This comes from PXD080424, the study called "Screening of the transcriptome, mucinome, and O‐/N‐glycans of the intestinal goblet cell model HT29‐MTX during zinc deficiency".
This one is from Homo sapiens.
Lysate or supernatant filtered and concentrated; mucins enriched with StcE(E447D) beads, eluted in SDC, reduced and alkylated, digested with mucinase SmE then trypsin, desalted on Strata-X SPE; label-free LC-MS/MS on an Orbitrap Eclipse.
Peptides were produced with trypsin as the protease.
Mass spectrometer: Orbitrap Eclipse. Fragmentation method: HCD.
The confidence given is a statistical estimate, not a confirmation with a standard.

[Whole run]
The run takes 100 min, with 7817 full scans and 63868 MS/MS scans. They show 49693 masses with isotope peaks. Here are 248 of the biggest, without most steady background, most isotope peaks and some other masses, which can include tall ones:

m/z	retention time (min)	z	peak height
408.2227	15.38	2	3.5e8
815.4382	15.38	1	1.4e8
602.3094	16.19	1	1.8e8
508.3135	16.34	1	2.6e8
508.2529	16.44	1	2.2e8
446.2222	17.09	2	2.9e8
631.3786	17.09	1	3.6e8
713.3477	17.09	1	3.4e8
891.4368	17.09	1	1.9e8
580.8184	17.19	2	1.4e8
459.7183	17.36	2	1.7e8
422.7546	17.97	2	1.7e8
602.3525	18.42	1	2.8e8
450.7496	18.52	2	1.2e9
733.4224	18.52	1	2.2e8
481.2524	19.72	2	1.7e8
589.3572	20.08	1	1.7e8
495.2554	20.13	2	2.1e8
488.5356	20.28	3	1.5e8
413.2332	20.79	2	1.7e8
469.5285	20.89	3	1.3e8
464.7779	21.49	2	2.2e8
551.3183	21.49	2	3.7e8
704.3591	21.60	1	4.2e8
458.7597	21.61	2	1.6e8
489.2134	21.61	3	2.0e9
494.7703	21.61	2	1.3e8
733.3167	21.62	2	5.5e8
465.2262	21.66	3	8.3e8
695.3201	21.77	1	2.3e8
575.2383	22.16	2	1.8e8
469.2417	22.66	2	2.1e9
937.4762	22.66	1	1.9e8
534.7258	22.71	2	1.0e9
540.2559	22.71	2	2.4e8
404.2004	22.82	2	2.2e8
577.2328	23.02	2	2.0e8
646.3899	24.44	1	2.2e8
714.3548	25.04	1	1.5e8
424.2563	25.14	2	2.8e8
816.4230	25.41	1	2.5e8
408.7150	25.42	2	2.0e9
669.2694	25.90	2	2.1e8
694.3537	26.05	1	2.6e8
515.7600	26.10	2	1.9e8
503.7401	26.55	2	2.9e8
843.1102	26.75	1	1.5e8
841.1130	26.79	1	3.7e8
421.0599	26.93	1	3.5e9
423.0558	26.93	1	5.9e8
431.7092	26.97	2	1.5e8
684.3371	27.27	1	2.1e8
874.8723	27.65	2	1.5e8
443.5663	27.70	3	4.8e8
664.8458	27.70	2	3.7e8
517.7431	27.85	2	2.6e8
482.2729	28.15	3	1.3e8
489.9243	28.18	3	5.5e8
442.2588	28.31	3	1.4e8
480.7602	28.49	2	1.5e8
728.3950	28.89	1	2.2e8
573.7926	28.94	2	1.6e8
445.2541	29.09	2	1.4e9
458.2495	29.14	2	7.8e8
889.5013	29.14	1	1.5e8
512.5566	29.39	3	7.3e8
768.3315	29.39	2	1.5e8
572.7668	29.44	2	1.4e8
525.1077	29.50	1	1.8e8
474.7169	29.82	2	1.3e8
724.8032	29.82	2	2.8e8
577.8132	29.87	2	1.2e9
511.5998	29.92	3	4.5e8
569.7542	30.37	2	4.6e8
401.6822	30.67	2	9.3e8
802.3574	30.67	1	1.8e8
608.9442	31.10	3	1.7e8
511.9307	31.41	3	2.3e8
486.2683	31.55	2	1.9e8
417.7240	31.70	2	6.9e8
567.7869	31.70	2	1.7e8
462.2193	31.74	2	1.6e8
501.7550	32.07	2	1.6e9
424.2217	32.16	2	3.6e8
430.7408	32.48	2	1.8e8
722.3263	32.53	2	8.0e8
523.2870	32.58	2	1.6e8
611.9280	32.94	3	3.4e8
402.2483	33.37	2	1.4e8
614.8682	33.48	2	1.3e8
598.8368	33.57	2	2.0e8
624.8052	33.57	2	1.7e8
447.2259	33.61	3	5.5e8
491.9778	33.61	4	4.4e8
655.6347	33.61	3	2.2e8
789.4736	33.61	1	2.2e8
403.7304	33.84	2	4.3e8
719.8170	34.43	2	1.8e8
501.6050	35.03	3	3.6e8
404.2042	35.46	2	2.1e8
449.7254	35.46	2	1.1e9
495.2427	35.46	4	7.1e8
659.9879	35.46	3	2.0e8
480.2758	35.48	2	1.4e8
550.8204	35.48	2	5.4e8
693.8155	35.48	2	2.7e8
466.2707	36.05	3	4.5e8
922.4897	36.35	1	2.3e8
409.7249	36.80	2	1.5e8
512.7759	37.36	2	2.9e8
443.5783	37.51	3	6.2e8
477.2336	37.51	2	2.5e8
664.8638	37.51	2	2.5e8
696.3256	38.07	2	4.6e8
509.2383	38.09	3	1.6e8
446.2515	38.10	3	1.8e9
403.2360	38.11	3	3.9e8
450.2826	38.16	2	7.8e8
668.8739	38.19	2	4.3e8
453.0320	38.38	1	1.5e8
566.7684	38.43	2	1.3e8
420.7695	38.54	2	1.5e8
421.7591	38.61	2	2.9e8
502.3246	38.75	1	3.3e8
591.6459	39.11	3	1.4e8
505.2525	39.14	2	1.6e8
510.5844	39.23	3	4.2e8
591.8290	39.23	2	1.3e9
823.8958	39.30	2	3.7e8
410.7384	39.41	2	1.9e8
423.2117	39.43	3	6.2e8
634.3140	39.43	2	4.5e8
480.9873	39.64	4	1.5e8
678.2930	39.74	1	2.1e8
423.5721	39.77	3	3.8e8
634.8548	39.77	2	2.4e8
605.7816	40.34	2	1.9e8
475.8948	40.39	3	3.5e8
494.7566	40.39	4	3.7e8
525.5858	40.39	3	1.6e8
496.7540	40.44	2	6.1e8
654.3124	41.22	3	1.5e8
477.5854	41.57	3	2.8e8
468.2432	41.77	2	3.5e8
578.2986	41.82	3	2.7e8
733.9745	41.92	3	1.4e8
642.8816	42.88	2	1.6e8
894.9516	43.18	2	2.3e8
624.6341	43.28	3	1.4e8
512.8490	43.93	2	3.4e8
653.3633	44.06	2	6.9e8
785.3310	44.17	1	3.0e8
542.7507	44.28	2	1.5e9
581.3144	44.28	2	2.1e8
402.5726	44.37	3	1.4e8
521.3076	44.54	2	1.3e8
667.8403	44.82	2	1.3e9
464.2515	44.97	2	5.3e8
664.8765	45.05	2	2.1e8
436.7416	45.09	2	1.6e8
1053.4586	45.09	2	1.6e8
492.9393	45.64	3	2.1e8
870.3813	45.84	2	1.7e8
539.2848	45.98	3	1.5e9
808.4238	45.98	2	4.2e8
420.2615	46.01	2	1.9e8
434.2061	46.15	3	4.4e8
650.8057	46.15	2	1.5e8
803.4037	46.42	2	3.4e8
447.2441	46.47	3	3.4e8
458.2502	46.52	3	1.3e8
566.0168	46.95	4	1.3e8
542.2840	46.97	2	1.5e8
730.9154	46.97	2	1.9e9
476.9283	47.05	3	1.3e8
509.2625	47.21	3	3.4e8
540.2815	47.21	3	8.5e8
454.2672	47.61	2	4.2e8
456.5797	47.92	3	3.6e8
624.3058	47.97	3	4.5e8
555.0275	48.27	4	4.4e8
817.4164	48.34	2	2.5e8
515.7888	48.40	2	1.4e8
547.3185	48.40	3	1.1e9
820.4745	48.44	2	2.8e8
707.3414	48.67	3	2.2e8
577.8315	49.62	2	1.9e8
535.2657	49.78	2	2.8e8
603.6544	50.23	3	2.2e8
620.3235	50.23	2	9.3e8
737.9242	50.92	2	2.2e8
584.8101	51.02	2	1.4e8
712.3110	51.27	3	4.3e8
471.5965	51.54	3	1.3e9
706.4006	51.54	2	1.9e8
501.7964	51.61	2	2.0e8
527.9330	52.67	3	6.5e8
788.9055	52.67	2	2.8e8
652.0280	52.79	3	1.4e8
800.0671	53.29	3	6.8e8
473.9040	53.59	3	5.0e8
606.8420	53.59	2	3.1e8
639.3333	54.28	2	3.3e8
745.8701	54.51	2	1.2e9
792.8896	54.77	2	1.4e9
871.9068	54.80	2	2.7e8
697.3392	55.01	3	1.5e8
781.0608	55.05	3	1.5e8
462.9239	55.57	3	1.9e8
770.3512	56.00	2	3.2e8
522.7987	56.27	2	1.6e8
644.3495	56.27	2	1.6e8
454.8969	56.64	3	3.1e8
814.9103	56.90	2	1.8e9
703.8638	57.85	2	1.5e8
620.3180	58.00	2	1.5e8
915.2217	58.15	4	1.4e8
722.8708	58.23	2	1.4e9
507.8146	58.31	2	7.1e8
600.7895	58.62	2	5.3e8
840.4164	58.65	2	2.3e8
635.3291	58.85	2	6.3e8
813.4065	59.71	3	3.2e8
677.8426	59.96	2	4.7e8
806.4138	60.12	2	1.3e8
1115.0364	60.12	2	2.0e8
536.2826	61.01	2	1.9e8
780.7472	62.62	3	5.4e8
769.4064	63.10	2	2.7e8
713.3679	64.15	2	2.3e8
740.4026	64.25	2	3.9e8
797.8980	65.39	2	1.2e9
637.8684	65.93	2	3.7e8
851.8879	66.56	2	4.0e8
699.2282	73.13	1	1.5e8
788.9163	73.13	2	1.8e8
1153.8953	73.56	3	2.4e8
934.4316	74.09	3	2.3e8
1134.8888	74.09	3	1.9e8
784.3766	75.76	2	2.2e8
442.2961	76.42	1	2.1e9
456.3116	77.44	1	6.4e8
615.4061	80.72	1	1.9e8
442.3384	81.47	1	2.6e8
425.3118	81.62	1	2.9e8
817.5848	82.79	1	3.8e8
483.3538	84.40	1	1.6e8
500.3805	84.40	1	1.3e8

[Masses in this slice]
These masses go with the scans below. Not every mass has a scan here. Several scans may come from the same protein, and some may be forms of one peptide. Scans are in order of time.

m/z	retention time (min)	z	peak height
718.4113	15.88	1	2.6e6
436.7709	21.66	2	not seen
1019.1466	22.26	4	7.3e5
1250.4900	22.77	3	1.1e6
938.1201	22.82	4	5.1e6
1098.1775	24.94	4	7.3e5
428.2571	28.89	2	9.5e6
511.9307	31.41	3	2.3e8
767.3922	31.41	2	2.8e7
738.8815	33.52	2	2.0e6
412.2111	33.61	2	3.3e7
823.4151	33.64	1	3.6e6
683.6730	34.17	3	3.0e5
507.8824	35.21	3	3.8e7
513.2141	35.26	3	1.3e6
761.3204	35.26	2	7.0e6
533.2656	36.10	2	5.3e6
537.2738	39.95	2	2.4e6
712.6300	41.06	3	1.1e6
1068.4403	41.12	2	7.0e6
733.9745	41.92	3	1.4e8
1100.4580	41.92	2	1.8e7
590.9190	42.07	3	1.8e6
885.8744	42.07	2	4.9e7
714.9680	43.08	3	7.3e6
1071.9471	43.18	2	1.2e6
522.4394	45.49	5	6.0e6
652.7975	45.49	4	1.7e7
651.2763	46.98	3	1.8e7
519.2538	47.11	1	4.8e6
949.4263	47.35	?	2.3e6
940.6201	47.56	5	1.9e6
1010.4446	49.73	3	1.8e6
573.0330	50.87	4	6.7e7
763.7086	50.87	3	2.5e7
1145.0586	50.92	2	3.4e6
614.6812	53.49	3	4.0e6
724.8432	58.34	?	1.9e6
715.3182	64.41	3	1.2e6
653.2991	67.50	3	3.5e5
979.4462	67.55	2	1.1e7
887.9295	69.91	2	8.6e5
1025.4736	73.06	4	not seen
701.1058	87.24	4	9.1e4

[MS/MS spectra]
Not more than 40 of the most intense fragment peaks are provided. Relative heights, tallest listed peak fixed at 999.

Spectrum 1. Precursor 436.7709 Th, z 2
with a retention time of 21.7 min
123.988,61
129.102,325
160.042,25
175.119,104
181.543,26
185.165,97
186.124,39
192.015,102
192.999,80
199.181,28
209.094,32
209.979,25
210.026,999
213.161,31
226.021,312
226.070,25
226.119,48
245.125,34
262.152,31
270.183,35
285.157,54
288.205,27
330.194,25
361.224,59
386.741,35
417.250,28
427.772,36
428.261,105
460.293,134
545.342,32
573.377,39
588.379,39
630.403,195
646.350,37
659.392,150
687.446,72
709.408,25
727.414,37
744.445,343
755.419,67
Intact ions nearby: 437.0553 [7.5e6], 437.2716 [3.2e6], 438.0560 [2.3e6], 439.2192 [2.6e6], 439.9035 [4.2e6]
Candidate peptides:
  KNGIVVSR | 99%
Assigned peaks:
744.45,y7+
630.40,y6+
460.29,y4+
428.26,prec-NH3++
175.12,y1+
361.22,y3+
285.16,int NGI
226.12,b2-NH3+
573.38,y5+
727.41,y7-NH3+
427.77,prec-H2O++
270.18,int GIV
245.13,y2-NH3+
262.15,y2+

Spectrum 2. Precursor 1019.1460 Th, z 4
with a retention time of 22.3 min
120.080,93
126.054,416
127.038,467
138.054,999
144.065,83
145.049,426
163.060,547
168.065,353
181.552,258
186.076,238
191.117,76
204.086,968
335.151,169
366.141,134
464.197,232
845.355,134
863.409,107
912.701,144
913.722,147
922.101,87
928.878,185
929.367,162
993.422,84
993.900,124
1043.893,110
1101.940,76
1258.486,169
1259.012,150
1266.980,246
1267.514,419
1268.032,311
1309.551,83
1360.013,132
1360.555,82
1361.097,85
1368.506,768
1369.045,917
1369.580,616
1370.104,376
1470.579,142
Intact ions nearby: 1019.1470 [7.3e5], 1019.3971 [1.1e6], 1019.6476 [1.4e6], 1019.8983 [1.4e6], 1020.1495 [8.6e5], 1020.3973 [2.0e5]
Candidate peptides: no reliable match

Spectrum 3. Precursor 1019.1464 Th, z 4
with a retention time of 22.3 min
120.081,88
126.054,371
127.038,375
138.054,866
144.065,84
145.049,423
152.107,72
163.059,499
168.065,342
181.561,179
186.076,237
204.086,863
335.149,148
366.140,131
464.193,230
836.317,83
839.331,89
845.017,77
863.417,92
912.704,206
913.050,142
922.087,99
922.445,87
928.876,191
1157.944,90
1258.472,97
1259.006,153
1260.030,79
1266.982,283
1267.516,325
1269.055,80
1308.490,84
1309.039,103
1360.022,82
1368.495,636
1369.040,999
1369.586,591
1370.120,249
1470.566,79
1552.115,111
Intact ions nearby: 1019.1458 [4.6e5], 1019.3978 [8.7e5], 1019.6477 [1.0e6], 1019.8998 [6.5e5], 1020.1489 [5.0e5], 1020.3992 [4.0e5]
Candidate peptides:
  FAN(+1540.53)NTEGQC(+57.02)GTC(+57.02)TNDRKDEC(+57.02)R | 90%
Assigned peaks:
138.05,oxonium HexNAc fragment
204.09,oxonium HexNAc
168.07,oxonium HexNAc-2H2O
186.08,oxonium HexNAc-H2O
464.19,y3+
912.70,Y1+++
928.88,y15++
335.15,y2+
366.14,oxonium HexHexNAc
863.42,y6+
120.08,imm F
144.07,oxonium HexNAc fragment
845.02,Y0+++

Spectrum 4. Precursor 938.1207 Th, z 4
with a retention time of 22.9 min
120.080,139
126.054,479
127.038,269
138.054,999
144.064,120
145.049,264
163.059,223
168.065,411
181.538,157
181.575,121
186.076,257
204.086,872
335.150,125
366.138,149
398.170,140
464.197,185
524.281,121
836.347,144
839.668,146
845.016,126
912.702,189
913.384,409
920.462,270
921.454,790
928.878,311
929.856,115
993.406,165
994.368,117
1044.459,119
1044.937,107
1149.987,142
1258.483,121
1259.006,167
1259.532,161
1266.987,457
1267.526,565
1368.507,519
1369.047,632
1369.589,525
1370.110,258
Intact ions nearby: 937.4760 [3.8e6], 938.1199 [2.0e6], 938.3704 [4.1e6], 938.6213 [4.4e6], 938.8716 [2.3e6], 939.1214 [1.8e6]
Candidate peptides:
  FAN(+1216.42)NTEGQC(+57.02)GTC(+57.02)TNDRKDEC(+57.02)R | 90%
Assigned peaks:
138.05,oxonium HexNAc fragment
204.09,oxonium HexNAc
168.07,oxonium HexNAc-2H2O
928.88,y15++
186.08,oxonium HexNAc-H2O
912.70,Y1+++
464.20,y3+
993.41,y16++
366.14,oxonium HexHexNAc
836.35,y13++
120.08,imm F
845.02,Y0+++
335.15,y2+
144.06,oxonium HexNAc fragment

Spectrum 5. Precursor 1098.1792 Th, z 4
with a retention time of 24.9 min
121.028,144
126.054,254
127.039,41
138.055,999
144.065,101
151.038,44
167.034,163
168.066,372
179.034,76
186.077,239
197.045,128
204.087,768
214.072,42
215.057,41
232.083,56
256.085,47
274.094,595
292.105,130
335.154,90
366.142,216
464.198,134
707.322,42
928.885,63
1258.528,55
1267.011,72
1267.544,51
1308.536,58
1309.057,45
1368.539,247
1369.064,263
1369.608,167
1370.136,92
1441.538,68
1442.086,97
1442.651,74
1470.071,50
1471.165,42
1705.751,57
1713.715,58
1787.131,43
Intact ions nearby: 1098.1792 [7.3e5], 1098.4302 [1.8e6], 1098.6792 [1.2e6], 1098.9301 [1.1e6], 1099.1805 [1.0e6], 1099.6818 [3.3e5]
Candidate peptides: no reliable match

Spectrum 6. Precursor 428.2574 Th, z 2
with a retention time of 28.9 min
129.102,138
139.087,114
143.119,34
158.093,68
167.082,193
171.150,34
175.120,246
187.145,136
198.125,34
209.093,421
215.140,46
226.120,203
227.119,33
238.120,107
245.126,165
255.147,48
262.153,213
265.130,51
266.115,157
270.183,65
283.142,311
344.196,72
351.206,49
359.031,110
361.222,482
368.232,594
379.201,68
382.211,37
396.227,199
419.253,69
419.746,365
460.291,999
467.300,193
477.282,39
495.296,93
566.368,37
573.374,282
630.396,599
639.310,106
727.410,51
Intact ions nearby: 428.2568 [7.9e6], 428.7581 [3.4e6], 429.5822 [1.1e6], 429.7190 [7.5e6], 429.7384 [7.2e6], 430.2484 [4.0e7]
Compared with scan 1, the neutral mass is about 17.03 Da lighter. The peaks in common include that scan's y1+, y2+, y3+, y4+, y5+ and y6+. Shifted by that mass: that scan's y7+ to 727.41.
Candidate peptides:
  KN(-17.03)GIVVSR | 60%
Assigned peaks:
460.29,y4+
630.40,y6+
368.23,a4+
361.22,y3+
209.09,b2-NH3+
419.75,prec-NH3++
283.14,b3+
573.37,y5+
175.12,y1+
262.15,y2+
226.12,b2+
396.23,b4+
467.30,a5+
245.13,y2-NH3+
266.12,b3-NH3+
495.30,b5+
344.20,y3-NH3+
419.25,prec-H2O++
158.09,y1-NH3+
379.20,b4-NH3+
270.18,int GIV
265.13,b3-H2O+
727.41,y7+
255.15,a3+
477.28,b5-H2O+
198.13,a2+

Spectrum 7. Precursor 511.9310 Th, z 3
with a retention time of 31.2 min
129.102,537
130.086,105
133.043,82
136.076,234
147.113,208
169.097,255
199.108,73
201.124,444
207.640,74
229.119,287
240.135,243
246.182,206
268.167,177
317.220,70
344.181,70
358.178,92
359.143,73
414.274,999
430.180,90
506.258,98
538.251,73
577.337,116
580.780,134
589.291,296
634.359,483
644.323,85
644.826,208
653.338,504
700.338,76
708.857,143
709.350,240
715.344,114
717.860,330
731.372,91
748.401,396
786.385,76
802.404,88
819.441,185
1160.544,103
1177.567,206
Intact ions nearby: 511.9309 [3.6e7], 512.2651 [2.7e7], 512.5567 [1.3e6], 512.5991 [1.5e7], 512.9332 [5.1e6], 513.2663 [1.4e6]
Candidate peptides:
  VEKPTC(+57.02)ANGYPAVK | 99%
Assigned peaks:
414.27,y4+
129.10,y1-H2O+
653.34,y12++
634.36,y6+
201.12,a2+
748.40,y7+
717.86,y13++
589.29,y11++
229.12,b2+
169.10,int PA
709.35,y13-NH3++
136.08,imm Y
147.11,y1+
644.83,y12-NH3++
246.18,y2+
1177.57,y11+
819.44,y8+
268.17,int PAV
708.86,y13-H2O++
580.78,y11-NH3++
577.34,y5+
715.34,b6+
130.09,y1-NH3+
1160.54,y11-NH3+
506.26,prec-NH3+++
358.18,b6++
731.37,y7-NH3+
430.18,int PTC(+57.02)A
133.04,imm C(cam)
786.39,b7+
207.64,y4++
199.11,int PT
359.14,int PTC(+57.02)
317.22,y3+

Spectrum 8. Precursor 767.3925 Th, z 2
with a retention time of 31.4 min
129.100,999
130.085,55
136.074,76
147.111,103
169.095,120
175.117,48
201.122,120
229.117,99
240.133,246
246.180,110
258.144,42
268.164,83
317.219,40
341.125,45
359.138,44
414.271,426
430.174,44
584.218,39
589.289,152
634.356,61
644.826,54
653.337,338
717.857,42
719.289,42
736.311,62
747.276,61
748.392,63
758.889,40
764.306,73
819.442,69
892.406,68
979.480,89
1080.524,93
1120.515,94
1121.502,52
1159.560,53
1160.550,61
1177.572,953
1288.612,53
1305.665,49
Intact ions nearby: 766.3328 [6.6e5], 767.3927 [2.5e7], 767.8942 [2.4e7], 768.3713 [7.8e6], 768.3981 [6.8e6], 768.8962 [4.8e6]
Same neutral mass as scan 7, at another charge and at about the same time. Shared peaks include scan 7's y4+, y6+, y7+, y8+, y11+, y11++, y12++ and y13++.
Candidate peptides:
  VEKPTC(+57.02)ANGYPAVK | 99%
Assigned peaks:
1177.57,y11+
414.27,y4+
653.34,y12++
240.13,int EK-H2O
589.29,y11++
201.12,a2+
246.18,y2+
147.11,y1+
229.12,b2+
1120.52,b10+
1080.52,y10+
979.48,y9+
268.16,int PAV
136.07,imm Y
819.44,y8+
748.39,y7+
634.36,y6+
1160.55,y11-NH3+
130.09,y1-NH3+
644.83,y12-NH3++
1288.61,b12+
1159.56,y11-H2O+
1305.67,y12+
430.17,int PTC(+57.02)A
359.14,int PTC(+57.02)
717.86,y13++
258.14,int EK
758.89,prec-NH3++
317.22,y3+

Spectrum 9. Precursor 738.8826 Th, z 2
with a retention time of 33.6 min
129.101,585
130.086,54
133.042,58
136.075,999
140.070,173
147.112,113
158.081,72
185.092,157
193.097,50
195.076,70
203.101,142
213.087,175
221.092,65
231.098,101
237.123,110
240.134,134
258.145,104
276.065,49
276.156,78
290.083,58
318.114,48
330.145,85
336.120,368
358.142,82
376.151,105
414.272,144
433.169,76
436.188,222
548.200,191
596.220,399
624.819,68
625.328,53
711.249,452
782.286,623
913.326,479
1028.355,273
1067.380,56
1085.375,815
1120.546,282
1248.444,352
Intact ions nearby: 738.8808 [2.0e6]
Relative to scan 8, the neutral mass is about 57.02 Da lighter. Shared peaks include that scan's y1+ and y4+. Shifted by that mass, divided by the ion's charge: scan 8's y11+ to 1120.55, y12++ to 624.82.
Candidate peptides:
  VEKPTCANGYPAVK | 75%
Assigned peaks:
136.08,imm Y
129.10,y1-H2O+
1120.55,y11+
414.27,y4+
147.11,y1+
624.82,y12++
130.09,y1-NH3+

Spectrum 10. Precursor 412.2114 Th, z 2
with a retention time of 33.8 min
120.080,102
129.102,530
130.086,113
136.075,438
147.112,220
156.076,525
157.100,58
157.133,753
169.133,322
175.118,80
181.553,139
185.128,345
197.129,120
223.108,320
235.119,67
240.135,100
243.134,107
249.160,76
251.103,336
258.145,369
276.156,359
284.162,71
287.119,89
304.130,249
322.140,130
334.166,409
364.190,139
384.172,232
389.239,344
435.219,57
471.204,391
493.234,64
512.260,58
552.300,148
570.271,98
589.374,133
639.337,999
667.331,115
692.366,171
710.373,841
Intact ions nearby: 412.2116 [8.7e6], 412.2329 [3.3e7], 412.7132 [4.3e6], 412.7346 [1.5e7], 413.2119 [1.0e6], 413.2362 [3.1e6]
Candidate peptides:
  GVPVSPMH | 99%
Assigned peaks:
129.10,a2+
156.08,y1+
334.17,y6++
471.20,y4+
384.17,y3+
667.33,y6+
570.27,y5+
287.12,y2+
284.16,int PVS
157.10,b2+

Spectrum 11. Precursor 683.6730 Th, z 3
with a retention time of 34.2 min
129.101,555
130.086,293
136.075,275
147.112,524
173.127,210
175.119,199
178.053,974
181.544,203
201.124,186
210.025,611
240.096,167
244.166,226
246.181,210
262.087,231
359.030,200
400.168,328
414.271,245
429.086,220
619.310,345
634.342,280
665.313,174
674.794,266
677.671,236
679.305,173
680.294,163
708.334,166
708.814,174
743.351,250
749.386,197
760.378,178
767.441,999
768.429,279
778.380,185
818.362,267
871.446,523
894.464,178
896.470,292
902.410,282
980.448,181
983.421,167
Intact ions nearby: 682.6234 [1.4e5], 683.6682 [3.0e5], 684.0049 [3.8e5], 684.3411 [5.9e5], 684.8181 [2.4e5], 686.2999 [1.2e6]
Relative to scan 7, the neutral mass is about 515.23 Da heavier. Shared peaks include scan 7's y1+, y2+ and y4+.
Candidate peptides:
  TC(+57.02)PRVEKPTC(+57.02)AN(+0.98)GYPAVK | 95%
Assigned peaks:
129.10,y1-H2O+
147.11,y1+
871.45,b7+
130.09,y1-NH3+
902.41,b16++
136.08,imm Y
818.36,b14++
743.35,b6+
414.27,y4+
677.67,prec-H2O+++
262.09,b2+
246.18,y2+
749.39,y7+
980.45,y9+
894.46,y16++
708.33,b12++

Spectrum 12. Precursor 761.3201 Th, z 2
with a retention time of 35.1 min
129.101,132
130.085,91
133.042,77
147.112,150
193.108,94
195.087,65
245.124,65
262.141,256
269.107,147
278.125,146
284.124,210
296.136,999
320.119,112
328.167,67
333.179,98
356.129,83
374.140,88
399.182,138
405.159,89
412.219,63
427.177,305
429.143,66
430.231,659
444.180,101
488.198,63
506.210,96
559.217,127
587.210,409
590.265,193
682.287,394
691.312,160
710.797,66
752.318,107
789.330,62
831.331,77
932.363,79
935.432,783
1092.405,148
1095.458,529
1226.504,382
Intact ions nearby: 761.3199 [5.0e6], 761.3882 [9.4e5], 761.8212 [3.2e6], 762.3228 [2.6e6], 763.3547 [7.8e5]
Candidate peptides:
  TGHMC(+57.02)PFTC(+57.02)PADK | 99%
Assigned peaks:
296.14,b3+
935.43,y8+
430.23,y4+
1095.46,y9+
587.21,b5+
682.29,y11++
1226.50,y10+
427.18,b4+
262.14,y2+
284.12,int PAD
590.27,y5+
691.31,y6+
147.11,y1+
1092.41,b9+
269.11,int HM
278.13,b3-H2O+
399.18,a4+
129.10,y1-H2O+
559.22,a5+
752.32,prec-H2O++
333.18,y3+
506.21,int C(+57.02)PFT
130.09,y1-NH3+
405.16,int C(+57.02)PF
133.04,imm C(cam)
831.33,b7+
710.80,y12++
195.09,int GH
412.22,y4-H2O+

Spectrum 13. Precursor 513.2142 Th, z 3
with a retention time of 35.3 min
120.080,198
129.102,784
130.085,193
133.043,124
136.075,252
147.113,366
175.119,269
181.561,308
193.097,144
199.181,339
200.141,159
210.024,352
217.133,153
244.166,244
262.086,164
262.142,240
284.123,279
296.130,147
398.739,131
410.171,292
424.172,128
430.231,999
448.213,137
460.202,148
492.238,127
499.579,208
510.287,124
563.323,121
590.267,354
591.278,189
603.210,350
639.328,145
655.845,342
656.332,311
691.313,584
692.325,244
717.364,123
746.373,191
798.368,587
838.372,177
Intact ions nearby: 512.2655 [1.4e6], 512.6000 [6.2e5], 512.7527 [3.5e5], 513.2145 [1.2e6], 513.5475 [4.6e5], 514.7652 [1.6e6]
Relative to scan 12, the neutral mass is about 16.00 Da heavier. The peaks in common include scan 12's b3+, y1+, y2+, y4+, y5+ and y6+. Shifted by that mass: that scan's b5+ to 603.21.
Candidate peptides:
  TGHM(+15.99)C(+57.02)PFTC(+57.02)PADK | 99%
Assigned peaks:
430.23,y4+
129.10,y1-H2O+
691.31,y6+
147.11,y1+
590.27,y5+
603.21,b5+
262.14,y2+
120.08,imm F
130.09,y1-NH3+
838.37,y7+
296.13,b3+
424.17,b7++
133.04,imm C(cam)

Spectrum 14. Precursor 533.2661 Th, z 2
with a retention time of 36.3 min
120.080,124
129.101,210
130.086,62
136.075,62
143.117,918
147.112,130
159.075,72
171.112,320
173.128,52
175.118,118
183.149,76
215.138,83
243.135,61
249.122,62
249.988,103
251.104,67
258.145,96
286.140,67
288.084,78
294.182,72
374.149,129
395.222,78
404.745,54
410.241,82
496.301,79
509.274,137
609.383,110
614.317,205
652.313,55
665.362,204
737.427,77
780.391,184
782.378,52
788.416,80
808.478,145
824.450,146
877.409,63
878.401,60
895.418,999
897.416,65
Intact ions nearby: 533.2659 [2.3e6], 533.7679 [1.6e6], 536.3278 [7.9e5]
Candidate peptides:
  AVDDGVNTFK | 99%
Assigned peaks:
895.42,y8+
143.12,a2+
171.11,b2+
129.10,y1-H2O+
665.36,y6+
780.39,y7+
509.27,y4+
147.11,y1+
120.08,imm F
258.15,a3+
288.08,int DDG
294.18,y2+
286.14,b3+
877.41,y8-H2O+
130.09,y1-NH3+
249.12,int TF
878.40,y8-NH3+

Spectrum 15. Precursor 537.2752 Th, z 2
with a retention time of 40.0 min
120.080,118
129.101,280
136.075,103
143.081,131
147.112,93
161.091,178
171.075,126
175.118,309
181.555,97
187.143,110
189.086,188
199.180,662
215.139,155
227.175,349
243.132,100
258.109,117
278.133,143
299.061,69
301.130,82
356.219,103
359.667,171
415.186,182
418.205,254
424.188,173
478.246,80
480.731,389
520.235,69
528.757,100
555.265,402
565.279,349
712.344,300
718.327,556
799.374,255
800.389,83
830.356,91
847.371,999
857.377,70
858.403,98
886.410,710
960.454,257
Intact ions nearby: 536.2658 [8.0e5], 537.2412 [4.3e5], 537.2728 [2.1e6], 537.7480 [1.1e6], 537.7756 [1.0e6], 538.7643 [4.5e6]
Candidate peptides:
  ILEYHQDR | 99%
Assigned peaks:
847.37,y6+
199.18,a2+
718.33,y5+
555.27,y4+
480.73,y7++
227.18,b2+
175.12,y1+
960.45,y7+
418.21,y3+
415.19,y6-H2O++
424.19,y6++
359.67,y5++
215.14,int LE-CO
278.13,y4++
356.22,b3+
136.08,imm Y
243.13,int LE
528.76,prec-NH3++
301.13,int YH

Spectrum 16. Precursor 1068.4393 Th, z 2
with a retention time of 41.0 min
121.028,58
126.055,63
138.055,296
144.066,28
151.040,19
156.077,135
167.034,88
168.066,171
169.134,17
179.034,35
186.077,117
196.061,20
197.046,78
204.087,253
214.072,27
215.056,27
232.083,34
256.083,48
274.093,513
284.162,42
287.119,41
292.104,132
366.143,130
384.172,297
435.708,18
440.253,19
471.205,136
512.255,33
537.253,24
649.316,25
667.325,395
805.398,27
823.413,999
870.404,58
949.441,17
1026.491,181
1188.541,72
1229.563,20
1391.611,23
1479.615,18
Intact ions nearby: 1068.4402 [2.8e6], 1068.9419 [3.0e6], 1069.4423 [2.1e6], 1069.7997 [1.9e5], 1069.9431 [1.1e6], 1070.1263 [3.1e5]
Candidate peptides:
  GVPVS(+1312.46)PMH | 90%
Assigned peaks:
823.41,Y0+
274.09,oxonium NeuAc-H2O
667.33,y6+
384.17,y3+
138.06,oxonium HexNAc fragment
204.09,oxonium HexNAc
1026.49,Y1+
168.07,oxonium HexNAc-2H2O
471.21,y4+
156.08,y1+
292.10,oxonium NeuAc
366.14,oxonium HexHexNAc
186.08,oxonium HexNAc-H2O
284.16,int PVS
287.12,y2+
512.26,int PVSPM
144.07,oxonium HexNAc fragment
649.32,y6-H2O+
440.25,b5+

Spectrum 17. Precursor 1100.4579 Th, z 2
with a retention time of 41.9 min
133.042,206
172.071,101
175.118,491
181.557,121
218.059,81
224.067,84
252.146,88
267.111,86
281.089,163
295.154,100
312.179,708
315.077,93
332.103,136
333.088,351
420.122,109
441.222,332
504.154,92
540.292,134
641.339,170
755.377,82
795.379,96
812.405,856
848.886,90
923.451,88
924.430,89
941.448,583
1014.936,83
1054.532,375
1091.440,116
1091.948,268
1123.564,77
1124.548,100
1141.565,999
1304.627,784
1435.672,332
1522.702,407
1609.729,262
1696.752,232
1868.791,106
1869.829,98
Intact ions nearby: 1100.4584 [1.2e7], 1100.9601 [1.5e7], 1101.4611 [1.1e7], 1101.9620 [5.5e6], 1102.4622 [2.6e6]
Candidate peptides:
  GNC(+57.02)GDSSSMYSLEGNTVEHR | 99%
Assigned peaks:
1141.57,y10+
812.41,y7+
1304.63,y11+
312.18,y2+
941.45,y8+
175.12,y1+
1522.70,y13+
1054.53,y9+
333.09,int C(+57.02)GD
441.22,y3+
1435.67,y12+
1091.95,prec-NH3++
1609.73,y14+
1696.75,y15+
133.04,imm C(cam)
641.34,y5+
332.10,b3+
540.29,y4+
1091.44,prec-H2O++
420.12,int C(+57.02)GDS
1868.79,y17+
172.07,b2+
1124.55,y10-NH3+
295.15,y2-NH3+
795.38,y7-NH3+
315.08,b3-NH3+
504.15,b5+
848.89,y15++
924.43,y8-NH3+
267.11,int EH
1014.94,y18++
755.38,y6+
218.06,int C(+57.02)G
1123.56,y10-H2O+

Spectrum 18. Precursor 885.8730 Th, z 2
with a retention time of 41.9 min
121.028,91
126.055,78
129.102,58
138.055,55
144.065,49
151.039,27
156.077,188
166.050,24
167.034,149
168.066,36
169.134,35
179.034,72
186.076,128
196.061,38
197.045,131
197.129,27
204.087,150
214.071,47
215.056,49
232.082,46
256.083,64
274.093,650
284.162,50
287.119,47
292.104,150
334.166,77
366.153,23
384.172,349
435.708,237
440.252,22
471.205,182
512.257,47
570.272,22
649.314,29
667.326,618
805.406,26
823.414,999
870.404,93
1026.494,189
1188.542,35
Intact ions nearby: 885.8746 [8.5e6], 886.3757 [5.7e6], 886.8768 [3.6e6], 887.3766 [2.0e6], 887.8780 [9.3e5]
Candidate peptides:
  GVPVS(+947.32)PMH | 90%
Assigned peaks:
823.41,Y0+
274.09,oxonium NeuAc-H2O
667.33,y6+
384.17,y3+
1026.49,Y1+
156.08,y1+
471.21,y4+
292.10,oxonium NeuAc
204.09,oxonium HexNAc
186.08,oxonium HexNAc-H2O
334.17,y6++
129.10,a2+
138.06,oxonium HexNAc fragment
284.16,int PVS
144.07,oxonium HexNAc fragment
287.12,y2+
512.26,int PVSPM
168.07,oxonium HexNAc-2H2O
169.13,int VP-CO
649.31,y6-H2O+
197.13,int VP
440.25,b5+
570.27,y5+

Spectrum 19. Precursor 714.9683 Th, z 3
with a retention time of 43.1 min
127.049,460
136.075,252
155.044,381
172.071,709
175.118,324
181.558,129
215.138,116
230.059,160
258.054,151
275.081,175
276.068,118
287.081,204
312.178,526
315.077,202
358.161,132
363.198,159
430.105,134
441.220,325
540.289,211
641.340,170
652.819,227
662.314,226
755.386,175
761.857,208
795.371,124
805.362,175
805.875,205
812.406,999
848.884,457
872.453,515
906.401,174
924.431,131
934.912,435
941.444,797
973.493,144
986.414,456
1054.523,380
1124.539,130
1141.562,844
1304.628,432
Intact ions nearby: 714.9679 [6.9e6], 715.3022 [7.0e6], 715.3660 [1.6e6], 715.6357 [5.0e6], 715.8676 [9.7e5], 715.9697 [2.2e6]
Against scan 17, this peptide measures about 57.02 Da lighter. Recurring here: that scan's y5+, y6+, y7+, y8+, y9+, y10+, y11+ and y15++. Moved by the same mass: that scan's b3+ to 275.08 (b2+ here).
Candidate peptides:
  NC(+57.02)GDSSSMYSLEGNTVEHR | 99%
Assigned peaks:
812.41,y7+
1141.56,y10+
941.44,y8+
172.07,int GN
312.18,y2+
848.88,y15++
934.91,y17++
1304.63,y11+
1054.52,y9+
441.22,y3+
175.12,y1+
136.08,imm Y
652.82,y11++
540.29,y4+
761.86,y13++
315.08,b3-NH3+
275.08,b2+
755.39,y6+
805.36,y14++
906.40,y16++
641.34,y5+
258.05,b2-NH3+
430.11,b4-NH3+
924.43,y8-NH3+
1124.54,y10-NH3+
795.37,y7-NH3+

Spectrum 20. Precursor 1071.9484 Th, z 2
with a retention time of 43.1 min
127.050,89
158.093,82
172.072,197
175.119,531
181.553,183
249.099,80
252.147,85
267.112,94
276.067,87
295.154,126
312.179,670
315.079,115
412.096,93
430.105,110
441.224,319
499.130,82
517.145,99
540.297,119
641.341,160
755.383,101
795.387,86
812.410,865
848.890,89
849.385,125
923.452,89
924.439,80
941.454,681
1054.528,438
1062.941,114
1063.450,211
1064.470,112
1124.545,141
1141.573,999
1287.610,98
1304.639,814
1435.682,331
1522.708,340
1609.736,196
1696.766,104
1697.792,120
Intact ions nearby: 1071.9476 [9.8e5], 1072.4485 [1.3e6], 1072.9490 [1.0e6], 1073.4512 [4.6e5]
Against scan 17, the neutral mass is about 57.02 Da lighter. Shared peaks include scan 17's y9+, y10+, y11+, y12+, y13+, y14+, y15+ and y15++.
Candidate peptides:
  GNCGDSSSMYSLEGNTVEHR | 99%
Assigned peaks:
1141.57,y10+
812.41,y7+
1304.64,y11+
941.45,y8+
312.18,y2+
175.12,y1+
1054.53,y9+
1522.71,y13+
1435.68,y12+
441.22,y3+
1063.45,prec-NH3++
172.07,b2+
1609.74,y14+
641.34,y5+
1124.55,y10-NH3+
295.15,y2-NH3+
849.39,y15++ M+1
540.30,y4+
315.08,b4-NH3+
1062.94,prec-H2O++
430.11,b5-NH3+
1696.77,y15+
755.38,y6+
517.15,b6-NH3+
1287.61,y11-NH3+
267.11,int EH
848.89,y15++
923.45,y8-H2O+
276.07,int CGD
795.39,y7-NH3+
158.09,y1-NH3+
249.10,int EH-H2O
924.44,y8-NH3+

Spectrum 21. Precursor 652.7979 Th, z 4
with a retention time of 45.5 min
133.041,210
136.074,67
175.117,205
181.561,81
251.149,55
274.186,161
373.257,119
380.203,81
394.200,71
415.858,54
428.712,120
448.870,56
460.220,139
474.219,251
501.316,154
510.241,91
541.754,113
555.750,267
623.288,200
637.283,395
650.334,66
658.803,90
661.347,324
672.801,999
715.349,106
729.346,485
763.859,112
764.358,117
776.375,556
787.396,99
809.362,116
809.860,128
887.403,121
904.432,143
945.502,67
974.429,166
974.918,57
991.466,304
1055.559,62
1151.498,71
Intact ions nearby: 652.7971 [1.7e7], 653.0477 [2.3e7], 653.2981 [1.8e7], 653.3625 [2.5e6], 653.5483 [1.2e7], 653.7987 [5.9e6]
Candidate peptides:
  HRDLAGHC(+57.02)YYALC(+57.02)SQDC(+57.02)QVVR | 99%
Assigned peaks:
672.80,b11++
776.38,y6+
729.35,b12++
637.28,b10++
661.35,y5+
991.47,y8+
555.75,b9++
474.22,b8++
175.12,y1+
274.19,y2+
501.32,y4+
904.43,y7+
809.86,b13++ M+1
887.40,y7-NH3+
373.26,y3+
809.36,b13++
787.40,b7+
394.20,b7++
1151.50,y9+
136.07,imm Y
650.33,b6+
448.87,b11+++

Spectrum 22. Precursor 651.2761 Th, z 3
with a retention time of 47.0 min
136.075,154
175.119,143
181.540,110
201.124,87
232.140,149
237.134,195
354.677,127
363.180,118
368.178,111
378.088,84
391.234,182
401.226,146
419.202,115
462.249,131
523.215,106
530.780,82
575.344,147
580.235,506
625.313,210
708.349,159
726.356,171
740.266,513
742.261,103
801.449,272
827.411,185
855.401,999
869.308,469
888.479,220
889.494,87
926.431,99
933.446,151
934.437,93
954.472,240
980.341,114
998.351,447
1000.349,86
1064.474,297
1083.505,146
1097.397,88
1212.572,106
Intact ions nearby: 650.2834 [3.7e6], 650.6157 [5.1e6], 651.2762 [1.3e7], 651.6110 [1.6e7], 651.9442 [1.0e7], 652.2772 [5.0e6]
Candidate peptides:
  RAFSYTEVEEC(+57.02)GC(+57.02)MGR | 99%
Assigned peaks:
855.40,b7+
740.27,y6+
580.24,y5+
869.31,y7+
998.35,y8+
954.47,b8+
625.31,b5+
827.41,a7+
726.36,b6+
708.35,b6-H2O+
136.08,imm Y
232.14,y2+
1083.51,b9+
175.12,y1+
462.25,b4+
354.68,b6-H2O++
363.18,y3+
419.20,b7-H2O++
980.34,y8-H2O+
1212.57,b10+
523.22,y4+
378.09,int C(+57.02)GC(+57.02)

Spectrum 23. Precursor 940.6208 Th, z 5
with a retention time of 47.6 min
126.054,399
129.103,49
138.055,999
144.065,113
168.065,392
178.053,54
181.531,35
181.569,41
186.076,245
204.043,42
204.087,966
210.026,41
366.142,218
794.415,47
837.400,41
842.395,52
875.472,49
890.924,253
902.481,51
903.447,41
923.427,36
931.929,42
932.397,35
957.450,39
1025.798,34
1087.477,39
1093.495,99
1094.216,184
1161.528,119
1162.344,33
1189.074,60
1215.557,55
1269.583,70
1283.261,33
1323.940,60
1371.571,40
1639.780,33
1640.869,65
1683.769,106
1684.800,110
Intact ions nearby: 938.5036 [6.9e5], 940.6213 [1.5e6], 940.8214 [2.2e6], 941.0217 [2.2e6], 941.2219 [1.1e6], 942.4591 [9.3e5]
Candidate peptides: not identified

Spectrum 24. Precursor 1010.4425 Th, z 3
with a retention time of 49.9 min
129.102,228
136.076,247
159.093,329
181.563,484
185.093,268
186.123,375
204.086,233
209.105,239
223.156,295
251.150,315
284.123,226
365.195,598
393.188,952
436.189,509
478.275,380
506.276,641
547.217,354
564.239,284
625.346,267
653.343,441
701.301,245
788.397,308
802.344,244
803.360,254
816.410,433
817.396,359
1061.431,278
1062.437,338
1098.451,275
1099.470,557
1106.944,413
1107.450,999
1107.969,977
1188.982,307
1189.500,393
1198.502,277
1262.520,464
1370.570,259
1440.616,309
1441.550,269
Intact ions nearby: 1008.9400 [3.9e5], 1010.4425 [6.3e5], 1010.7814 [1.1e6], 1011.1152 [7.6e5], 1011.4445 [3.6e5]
Candidate peptides:
  SPAHLFYPGETWSDAGN(+0.98)HC(+57.02)VTHQC(+57.02)EK | 65%
Assigned peaks:
1107.45,y19++
393.19,b4+
506.28,b5+
365.20,a4+
436.19,y3+
1262.52,y21++
653.34,b6+
816.41,b7+
478.28,a5+
547.22,y4-NH3+
1062.44,y8+ M+1
159.09,imm W
251.15,int HL
1188.98,y20++
223.16,int HL-CO
564.24,y4+
1061.43,y8+
1198.50,y9+
1098.45,y19-H2O++
185.09,b2+
625.35,a6+
1370.57,y11+
136.08,imm Y
701.30,y5+
802.34,y6+
209.11,int AH
129.10,y1-H2O+
284.12,int PGE

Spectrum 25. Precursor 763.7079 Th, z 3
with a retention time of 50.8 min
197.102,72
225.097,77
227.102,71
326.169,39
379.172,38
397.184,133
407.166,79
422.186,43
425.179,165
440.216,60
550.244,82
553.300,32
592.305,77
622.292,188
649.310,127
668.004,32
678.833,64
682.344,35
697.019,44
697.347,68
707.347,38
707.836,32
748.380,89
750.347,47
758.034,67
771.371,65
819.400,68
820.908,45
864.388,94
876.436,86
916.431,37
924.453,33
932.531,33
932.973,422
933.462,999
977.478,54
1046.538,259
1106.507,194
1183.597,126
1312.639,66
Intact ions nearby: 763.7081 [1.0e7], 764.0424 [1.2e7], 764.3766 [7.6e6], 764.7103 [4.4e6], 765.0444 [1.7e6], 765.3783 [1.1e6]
Candidate peptides:
  AESHPEVNIEHLGQVVQC(+57.02)SR | 99%
Assigned peaks:
933.46,y8+
932.97,y16++
1046.54,y9+
1106.51,b10+
622.29,b11++
425.18,b4+
397.18,a4+
649.31,y5+
1183.60,y10+
864.39,b8+
748.38,y6+
876.44,y7+
550.24,y4+
407.17,b4-H2O+
592.31,y10++
225.10,int SH
197.10,int SH-CO
227.10,int PE
697.35,y18+++ M+1
758.03,prec-NH3+++
1312.64,y11+
771.37,b14++
678.83,b12++
440.22,int PEVN
977.48,b9+
750.35,b7+
820.91,b15++
697.02,y18+++
422.19,y3+
707.35,b13++
916.43,y8-NH3+
682.34,int PEVNIE
924.45,y16-NH3++
553.30,int PEVNI
668.00,y17+++

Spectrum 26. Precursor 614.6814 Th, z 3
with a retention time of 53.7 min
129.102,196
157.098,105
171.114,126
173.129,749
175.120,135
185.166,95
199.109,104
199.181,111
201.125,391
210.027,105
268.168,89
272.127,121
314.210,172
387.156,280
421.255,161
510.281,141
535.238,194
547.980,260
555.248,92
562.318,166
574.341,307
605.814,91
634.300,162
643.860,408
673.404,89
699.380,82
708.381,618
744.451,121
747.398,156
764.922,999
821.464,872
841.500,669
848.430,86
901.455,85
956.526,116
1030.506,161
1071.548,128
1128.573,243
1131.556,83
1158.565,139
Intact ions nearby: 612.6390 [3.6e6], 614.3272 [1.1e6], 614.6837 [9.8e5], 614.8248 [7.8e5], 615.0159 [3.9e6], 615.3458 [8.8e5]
Candidate peptides:
  SIILEYHQDRVVLTR | 90%
Assigned peaks:
764.92,y12++
821.46,y13++
173.13,a2+
841.50,y7-NH3+
708.38,y11++
643.86,y10++
201.13,b2+
547.98,y13+++
314.21,b3+
562.32,y9++
421.26,y7-NH3++
510.28,y12+++
175.12,y1+
699.38,y11-H2O++
Probably mixed in: VGDDPAVWQLK [z=2] - b2+ 157.10, b3+ 272.13, b4+ 387.16, b6+ 555.25, y4+ 574.34, y6+ 744.45, y8+ 956.53, y10+ 1128.57

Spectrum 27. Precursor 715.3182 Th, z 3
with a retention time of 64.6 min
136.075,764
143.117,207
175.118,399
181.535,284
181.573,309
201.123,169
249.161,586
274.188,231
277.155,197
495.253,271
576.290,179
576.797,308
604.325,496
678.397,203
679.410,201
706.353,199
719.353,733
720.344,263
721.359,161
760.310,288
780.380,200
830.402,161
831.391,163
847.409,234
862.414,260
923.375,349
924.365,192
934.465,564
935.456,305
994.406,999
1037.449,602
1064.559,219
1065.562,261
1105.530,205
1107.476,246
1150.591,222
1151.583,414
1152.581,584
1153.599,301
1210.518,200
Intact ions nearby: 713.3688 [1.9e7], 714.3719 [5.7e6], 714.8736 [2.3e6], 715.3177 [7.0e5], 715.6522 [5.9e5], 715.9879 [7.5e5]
Candidate peptides:
  DLAGHCYYALCSQDCQVVR | 99%
Assigned peaks:
994.41,b9+
136.08,imm Y
719.35,y6+
1037.45,y9+
604.33,y5+
175.12,y1+
923.38,b8+
760.31,b7+
1107.48,b10+
847.41,y7+
274.19,y2+
1210.52,b11+
201.12,a2+

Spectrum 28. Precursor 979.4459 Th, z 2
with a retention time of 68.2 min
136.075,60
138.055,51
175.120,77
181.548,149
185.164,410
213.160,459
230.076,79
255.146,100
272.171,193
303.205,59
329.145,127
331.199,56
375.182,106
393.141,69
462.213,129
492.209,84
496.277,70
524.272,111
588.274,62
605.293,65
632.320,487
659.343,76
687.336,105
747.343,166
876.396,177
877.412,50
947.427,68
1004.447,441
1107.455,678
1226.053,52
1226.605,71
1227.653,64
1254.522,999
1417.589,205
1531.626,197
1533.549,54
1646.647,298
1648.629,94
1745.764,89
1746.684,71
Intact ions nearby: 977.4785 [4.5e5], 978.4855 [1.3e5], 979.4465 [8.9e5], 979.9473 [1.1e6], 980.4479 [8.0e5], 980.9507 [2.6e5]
Candidate peptides:
  VLVDNYFCGAEDGLSCPR | 99%
Assigned peaks:
1254.52,y12+
1107.46,y11+
632.32,y6+
213.16,b2+
1004.45,y10+
185.16,a2+
1646.65,y15+
1417.59,y13+
1531.63,y14+
272.17,y2+
876.40,y8+
747.34,y7+
462.21,y4+
329.15,int VDN
524.27,b5-NH3+
375.18,y3+
687.34,b6-NH3+
255.15,y2-NH3+
492.21,int VDNY
230.08,int DN
175.12,y1+
393.14,int DNY
947.43,y9+
136.08,imm Y

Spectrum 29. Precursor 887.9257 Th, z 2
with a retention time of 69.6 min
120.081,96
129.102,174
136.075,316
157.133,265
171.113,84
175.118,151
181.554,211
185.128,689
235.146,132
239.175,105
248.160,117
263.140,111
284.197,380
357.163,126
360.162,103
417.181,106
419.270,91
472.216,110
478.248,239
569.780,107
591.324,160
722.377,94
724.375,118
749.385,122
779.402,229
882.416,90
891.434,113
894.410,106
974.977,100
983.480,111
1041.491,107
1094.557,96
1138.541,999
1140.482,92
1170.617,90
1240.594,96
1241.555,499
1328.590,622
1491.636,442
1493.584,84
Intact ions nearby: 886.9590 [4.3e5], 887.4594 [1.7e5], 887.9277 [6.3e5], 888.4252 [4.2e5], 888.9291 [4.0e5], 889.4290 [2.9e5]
Candidate peptides:
  IAVYSCPFDGMITETK | 99%
Assigned peaks:
1138.54,y10+
185.13,b2+
1328.59,y12+
1241.56,y11+
1491.64,y13+
284.20,b3+
136.08,imm Y
157.13,a2+
478.25,y4+
779.40,y7+
129.10,y1-H2O+
591.32,y5+
235.15,int VY-CO
248.16,y2+
263.14,int VY
1041.49,y9+
569.78,y10++
417.18,int DGMI
894.41,y8+
120.08,imm F
722.38,y6+
171.11,int AV

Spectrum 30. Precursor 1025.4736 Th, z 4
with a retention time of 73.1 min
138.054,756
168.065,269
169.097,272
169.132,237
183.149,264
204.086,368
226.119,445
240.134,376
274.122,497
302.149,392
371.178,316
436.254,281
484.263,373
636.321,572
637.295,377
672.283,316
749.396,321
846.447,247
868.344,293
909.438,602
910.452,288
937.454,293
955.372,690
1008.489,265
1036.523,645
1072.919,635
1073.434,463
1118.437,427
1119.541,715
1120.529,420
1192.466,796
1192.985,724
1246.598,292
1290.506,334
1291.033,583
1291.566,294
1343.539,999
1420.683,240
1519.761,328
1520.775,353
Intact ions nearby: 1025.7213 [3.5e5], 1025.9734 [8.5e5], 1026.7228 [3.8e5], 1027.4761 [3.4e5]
Candidate peptides:
  LC(+57.02)PLPPAC(+57.02)PLPGFVPVPAAPQAGQC(+57.02)C(+57.02)PQYSC(+57.02)AC(+57.02)NTSR | 90%
Assigned peaks:
1343.54,y11+
1192.47,y21++
955.37,y8+
1072.92,y18++
909.44,b8+
636.32,int PLPPAC(+57.02)
274.12,b2+
1118.44,y9+
302.15,int PGF
240.13,int PAA
484.26,b4+
1520.78,b14+ M+1
1519.76,b14+
749.40,b7+
371.18,b3+
672.28,y11++
868.34,y7+
436.25,int PVPAA
1420.68,b13+

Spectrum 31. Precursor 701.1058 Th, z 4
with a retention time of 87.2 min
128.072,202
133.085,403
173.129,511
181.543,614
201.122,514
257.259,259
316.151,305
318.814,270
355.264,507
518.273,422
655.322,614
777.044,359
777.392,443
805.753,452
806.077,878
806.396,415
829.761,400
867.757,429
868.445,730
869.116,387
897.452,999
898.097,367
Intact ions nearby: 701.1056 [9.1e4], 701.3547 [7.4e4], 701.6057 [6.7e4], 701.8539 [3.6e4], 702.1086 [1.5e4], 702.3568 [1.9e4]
Candidate peptides: no peptide assigned

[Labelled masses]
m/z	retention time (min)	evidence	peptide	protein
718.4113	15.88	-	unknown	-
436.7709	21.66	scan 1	KNGIVVSR	MUC5AC
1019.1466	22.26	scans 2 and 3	FAN(+1540.53)NTEGQC(+57.02)GTC(+57.02)TNDRKDEC(+57.02)R	MUC5AC
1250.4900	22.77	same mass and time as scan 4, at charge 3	FAN(+1216.42)NTEGQC(+57.02)GTC(+57.02)TNDRKDEC(+57.02)R	MUC5AC
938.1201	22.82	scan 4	FAN(+1216.42)NTEGQC(+57.02)GTC(+57.02)TNDRKDEC(+57.02)R	MUC5AC
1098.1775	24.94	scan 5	unknown	-
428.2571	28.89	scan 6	KN(-17.03)GIVVSR (uncertain)	MUC5AC, if the peptide is right
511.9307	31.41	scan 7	VEKPTC(+57.02)ANGYPAVK	MUC5AC
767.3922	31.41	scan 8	VEKPTC(+57.02)ANGYPAVK	MUC5AC
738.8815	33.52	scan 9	VEKPTCANGYPAVK (uncertain)	MUC5AC, if the peptide is right
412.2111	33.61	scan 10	GVPVSPMH	MUC5AC
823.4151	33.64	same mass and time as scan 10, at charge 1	GVPVSPMH	MUC5AC
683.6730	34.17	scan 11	TC(+57.02)PRVEKPTC(+57.02)AN(+0.98)GYPAVK	MUC5AC
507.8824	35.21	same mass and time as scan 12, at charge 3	TGHMC(+57.02)PFTC(+57.02)PADK	MUC5AC
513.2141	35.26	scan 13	TGHM(+15.99)C(+57.02)PFTC(+57.02)PADK	MUC5AC
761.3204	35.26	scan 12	TGHMC(+57.02)PFTC(+57.02)PADK	MUC5AC
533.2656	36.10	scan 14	AVDDGVNTFK	CCT8
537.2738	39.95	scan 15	ILEYHQDR	MUC5AC
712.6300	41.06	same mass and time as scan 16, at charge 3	GVPVS(+1312.46)PMH	MUC5AC
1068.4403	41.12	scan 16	GVPVS(+1312.46)PMH	MUC5AC
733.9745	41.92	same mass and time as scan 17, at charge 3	GNC(+57.02)GDSSSMYSLEGNTVEHR	MUC5AC
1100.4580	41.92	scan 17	GNC(+57.02)GDSSSMYSLEGNTVEHR	MUC5AC
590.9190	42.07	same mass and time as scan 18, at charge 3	GVPVS(+947.32)PMH	MUC5AC
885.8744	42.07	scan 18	GVPVS(+947.32)PMH	MUC5AC
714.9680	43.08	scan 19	NC(+57.02)GDSSSMYSLEGNTVEHR	MUC5AC
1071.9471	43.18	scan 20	GNCGDSSSMYSLEGNTVEHR	MUC5AC
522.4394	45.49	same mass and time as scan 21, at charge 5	HRDLAGHC(+57.02)YYALC(+57.02)SQDC(+57.02)QVVR	MUC5AC
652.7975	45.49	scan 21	HRDLAGHC(+57.02)YYALC(+57.02)SQDC(+57.02)QVVR	MUC5AC
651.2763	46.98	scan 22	RAFSYTEVEEC(+57.02)GC(+57.02)MGR	MUC5AC
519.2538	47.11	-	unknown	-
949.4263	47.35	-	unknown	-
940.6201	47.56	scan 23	unknown	-
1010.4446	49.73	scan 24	SPAHLFYPGETWSDAGN(+0.98)HC(+57.02)VTHQC(+57.02)EK (uncertain)	MUC5AC, if the peptide is right
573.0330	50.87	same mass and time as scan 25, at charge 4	AESHPEVNIEHLGQVVQC(+57.02)SR	MUC5AC
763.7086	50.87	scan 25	AESHPEVNIEHLGQVVQC(+57.02)SR	MUC5AC
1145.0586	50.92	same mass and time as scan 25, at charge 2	AESHPEVNIEHLGQVVQC(+57.02)SR	MUC5AC
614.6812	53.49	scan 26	SIILEYHQDRVVLTR	MUC5AC
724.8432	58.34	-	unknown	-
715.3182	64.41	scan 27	DLAGHCYYALCSQDCQVVR	MUC5AC
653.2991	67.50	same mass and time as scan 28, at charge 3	VLVDNYFCGAEDGLSCPR	MUC5AC
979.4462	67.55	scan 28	VLVDNYFCGAEDGLSCPR	MUC5AC
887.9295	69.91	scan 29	IAVYSCPFDGMITETK	CCT8
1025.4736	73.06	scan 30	LC(+57.02)PLPPAC(+57.02)PLPGFVPVPAAPQAGQC(+57.02)C(+57.02)PQYSC(+57.02)AC(+57.02)NTSR	MUC5AC
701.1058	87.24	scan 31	unknown	-

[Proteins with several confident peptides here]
- Scans 1, 3, 4, 7, 8, 10, 11, 12, 13, 15, 16, 17, 18, 19, 20, 21, 22, 25, 26, 27, 28 and 30: 16 peptides of Mucin-5AC (MUC5AC, P98088). These scans cover residues 4678-4697, 4800-4820, 4887-4904, 4960-4992, 5016-5023, 5055-5075, 5208-5220, 5314-5350, 5559-5578, 5602-5617 and 5647-5654 of its 5654 residues. Scans 6, 9 and 24 may belong here too.
- Scans 14 and 29: 2 peptides of T-complex protein 1 subunit theta (CCT8, P50990). These scans cover residues 239-254 and 391-400 of its 548 residues.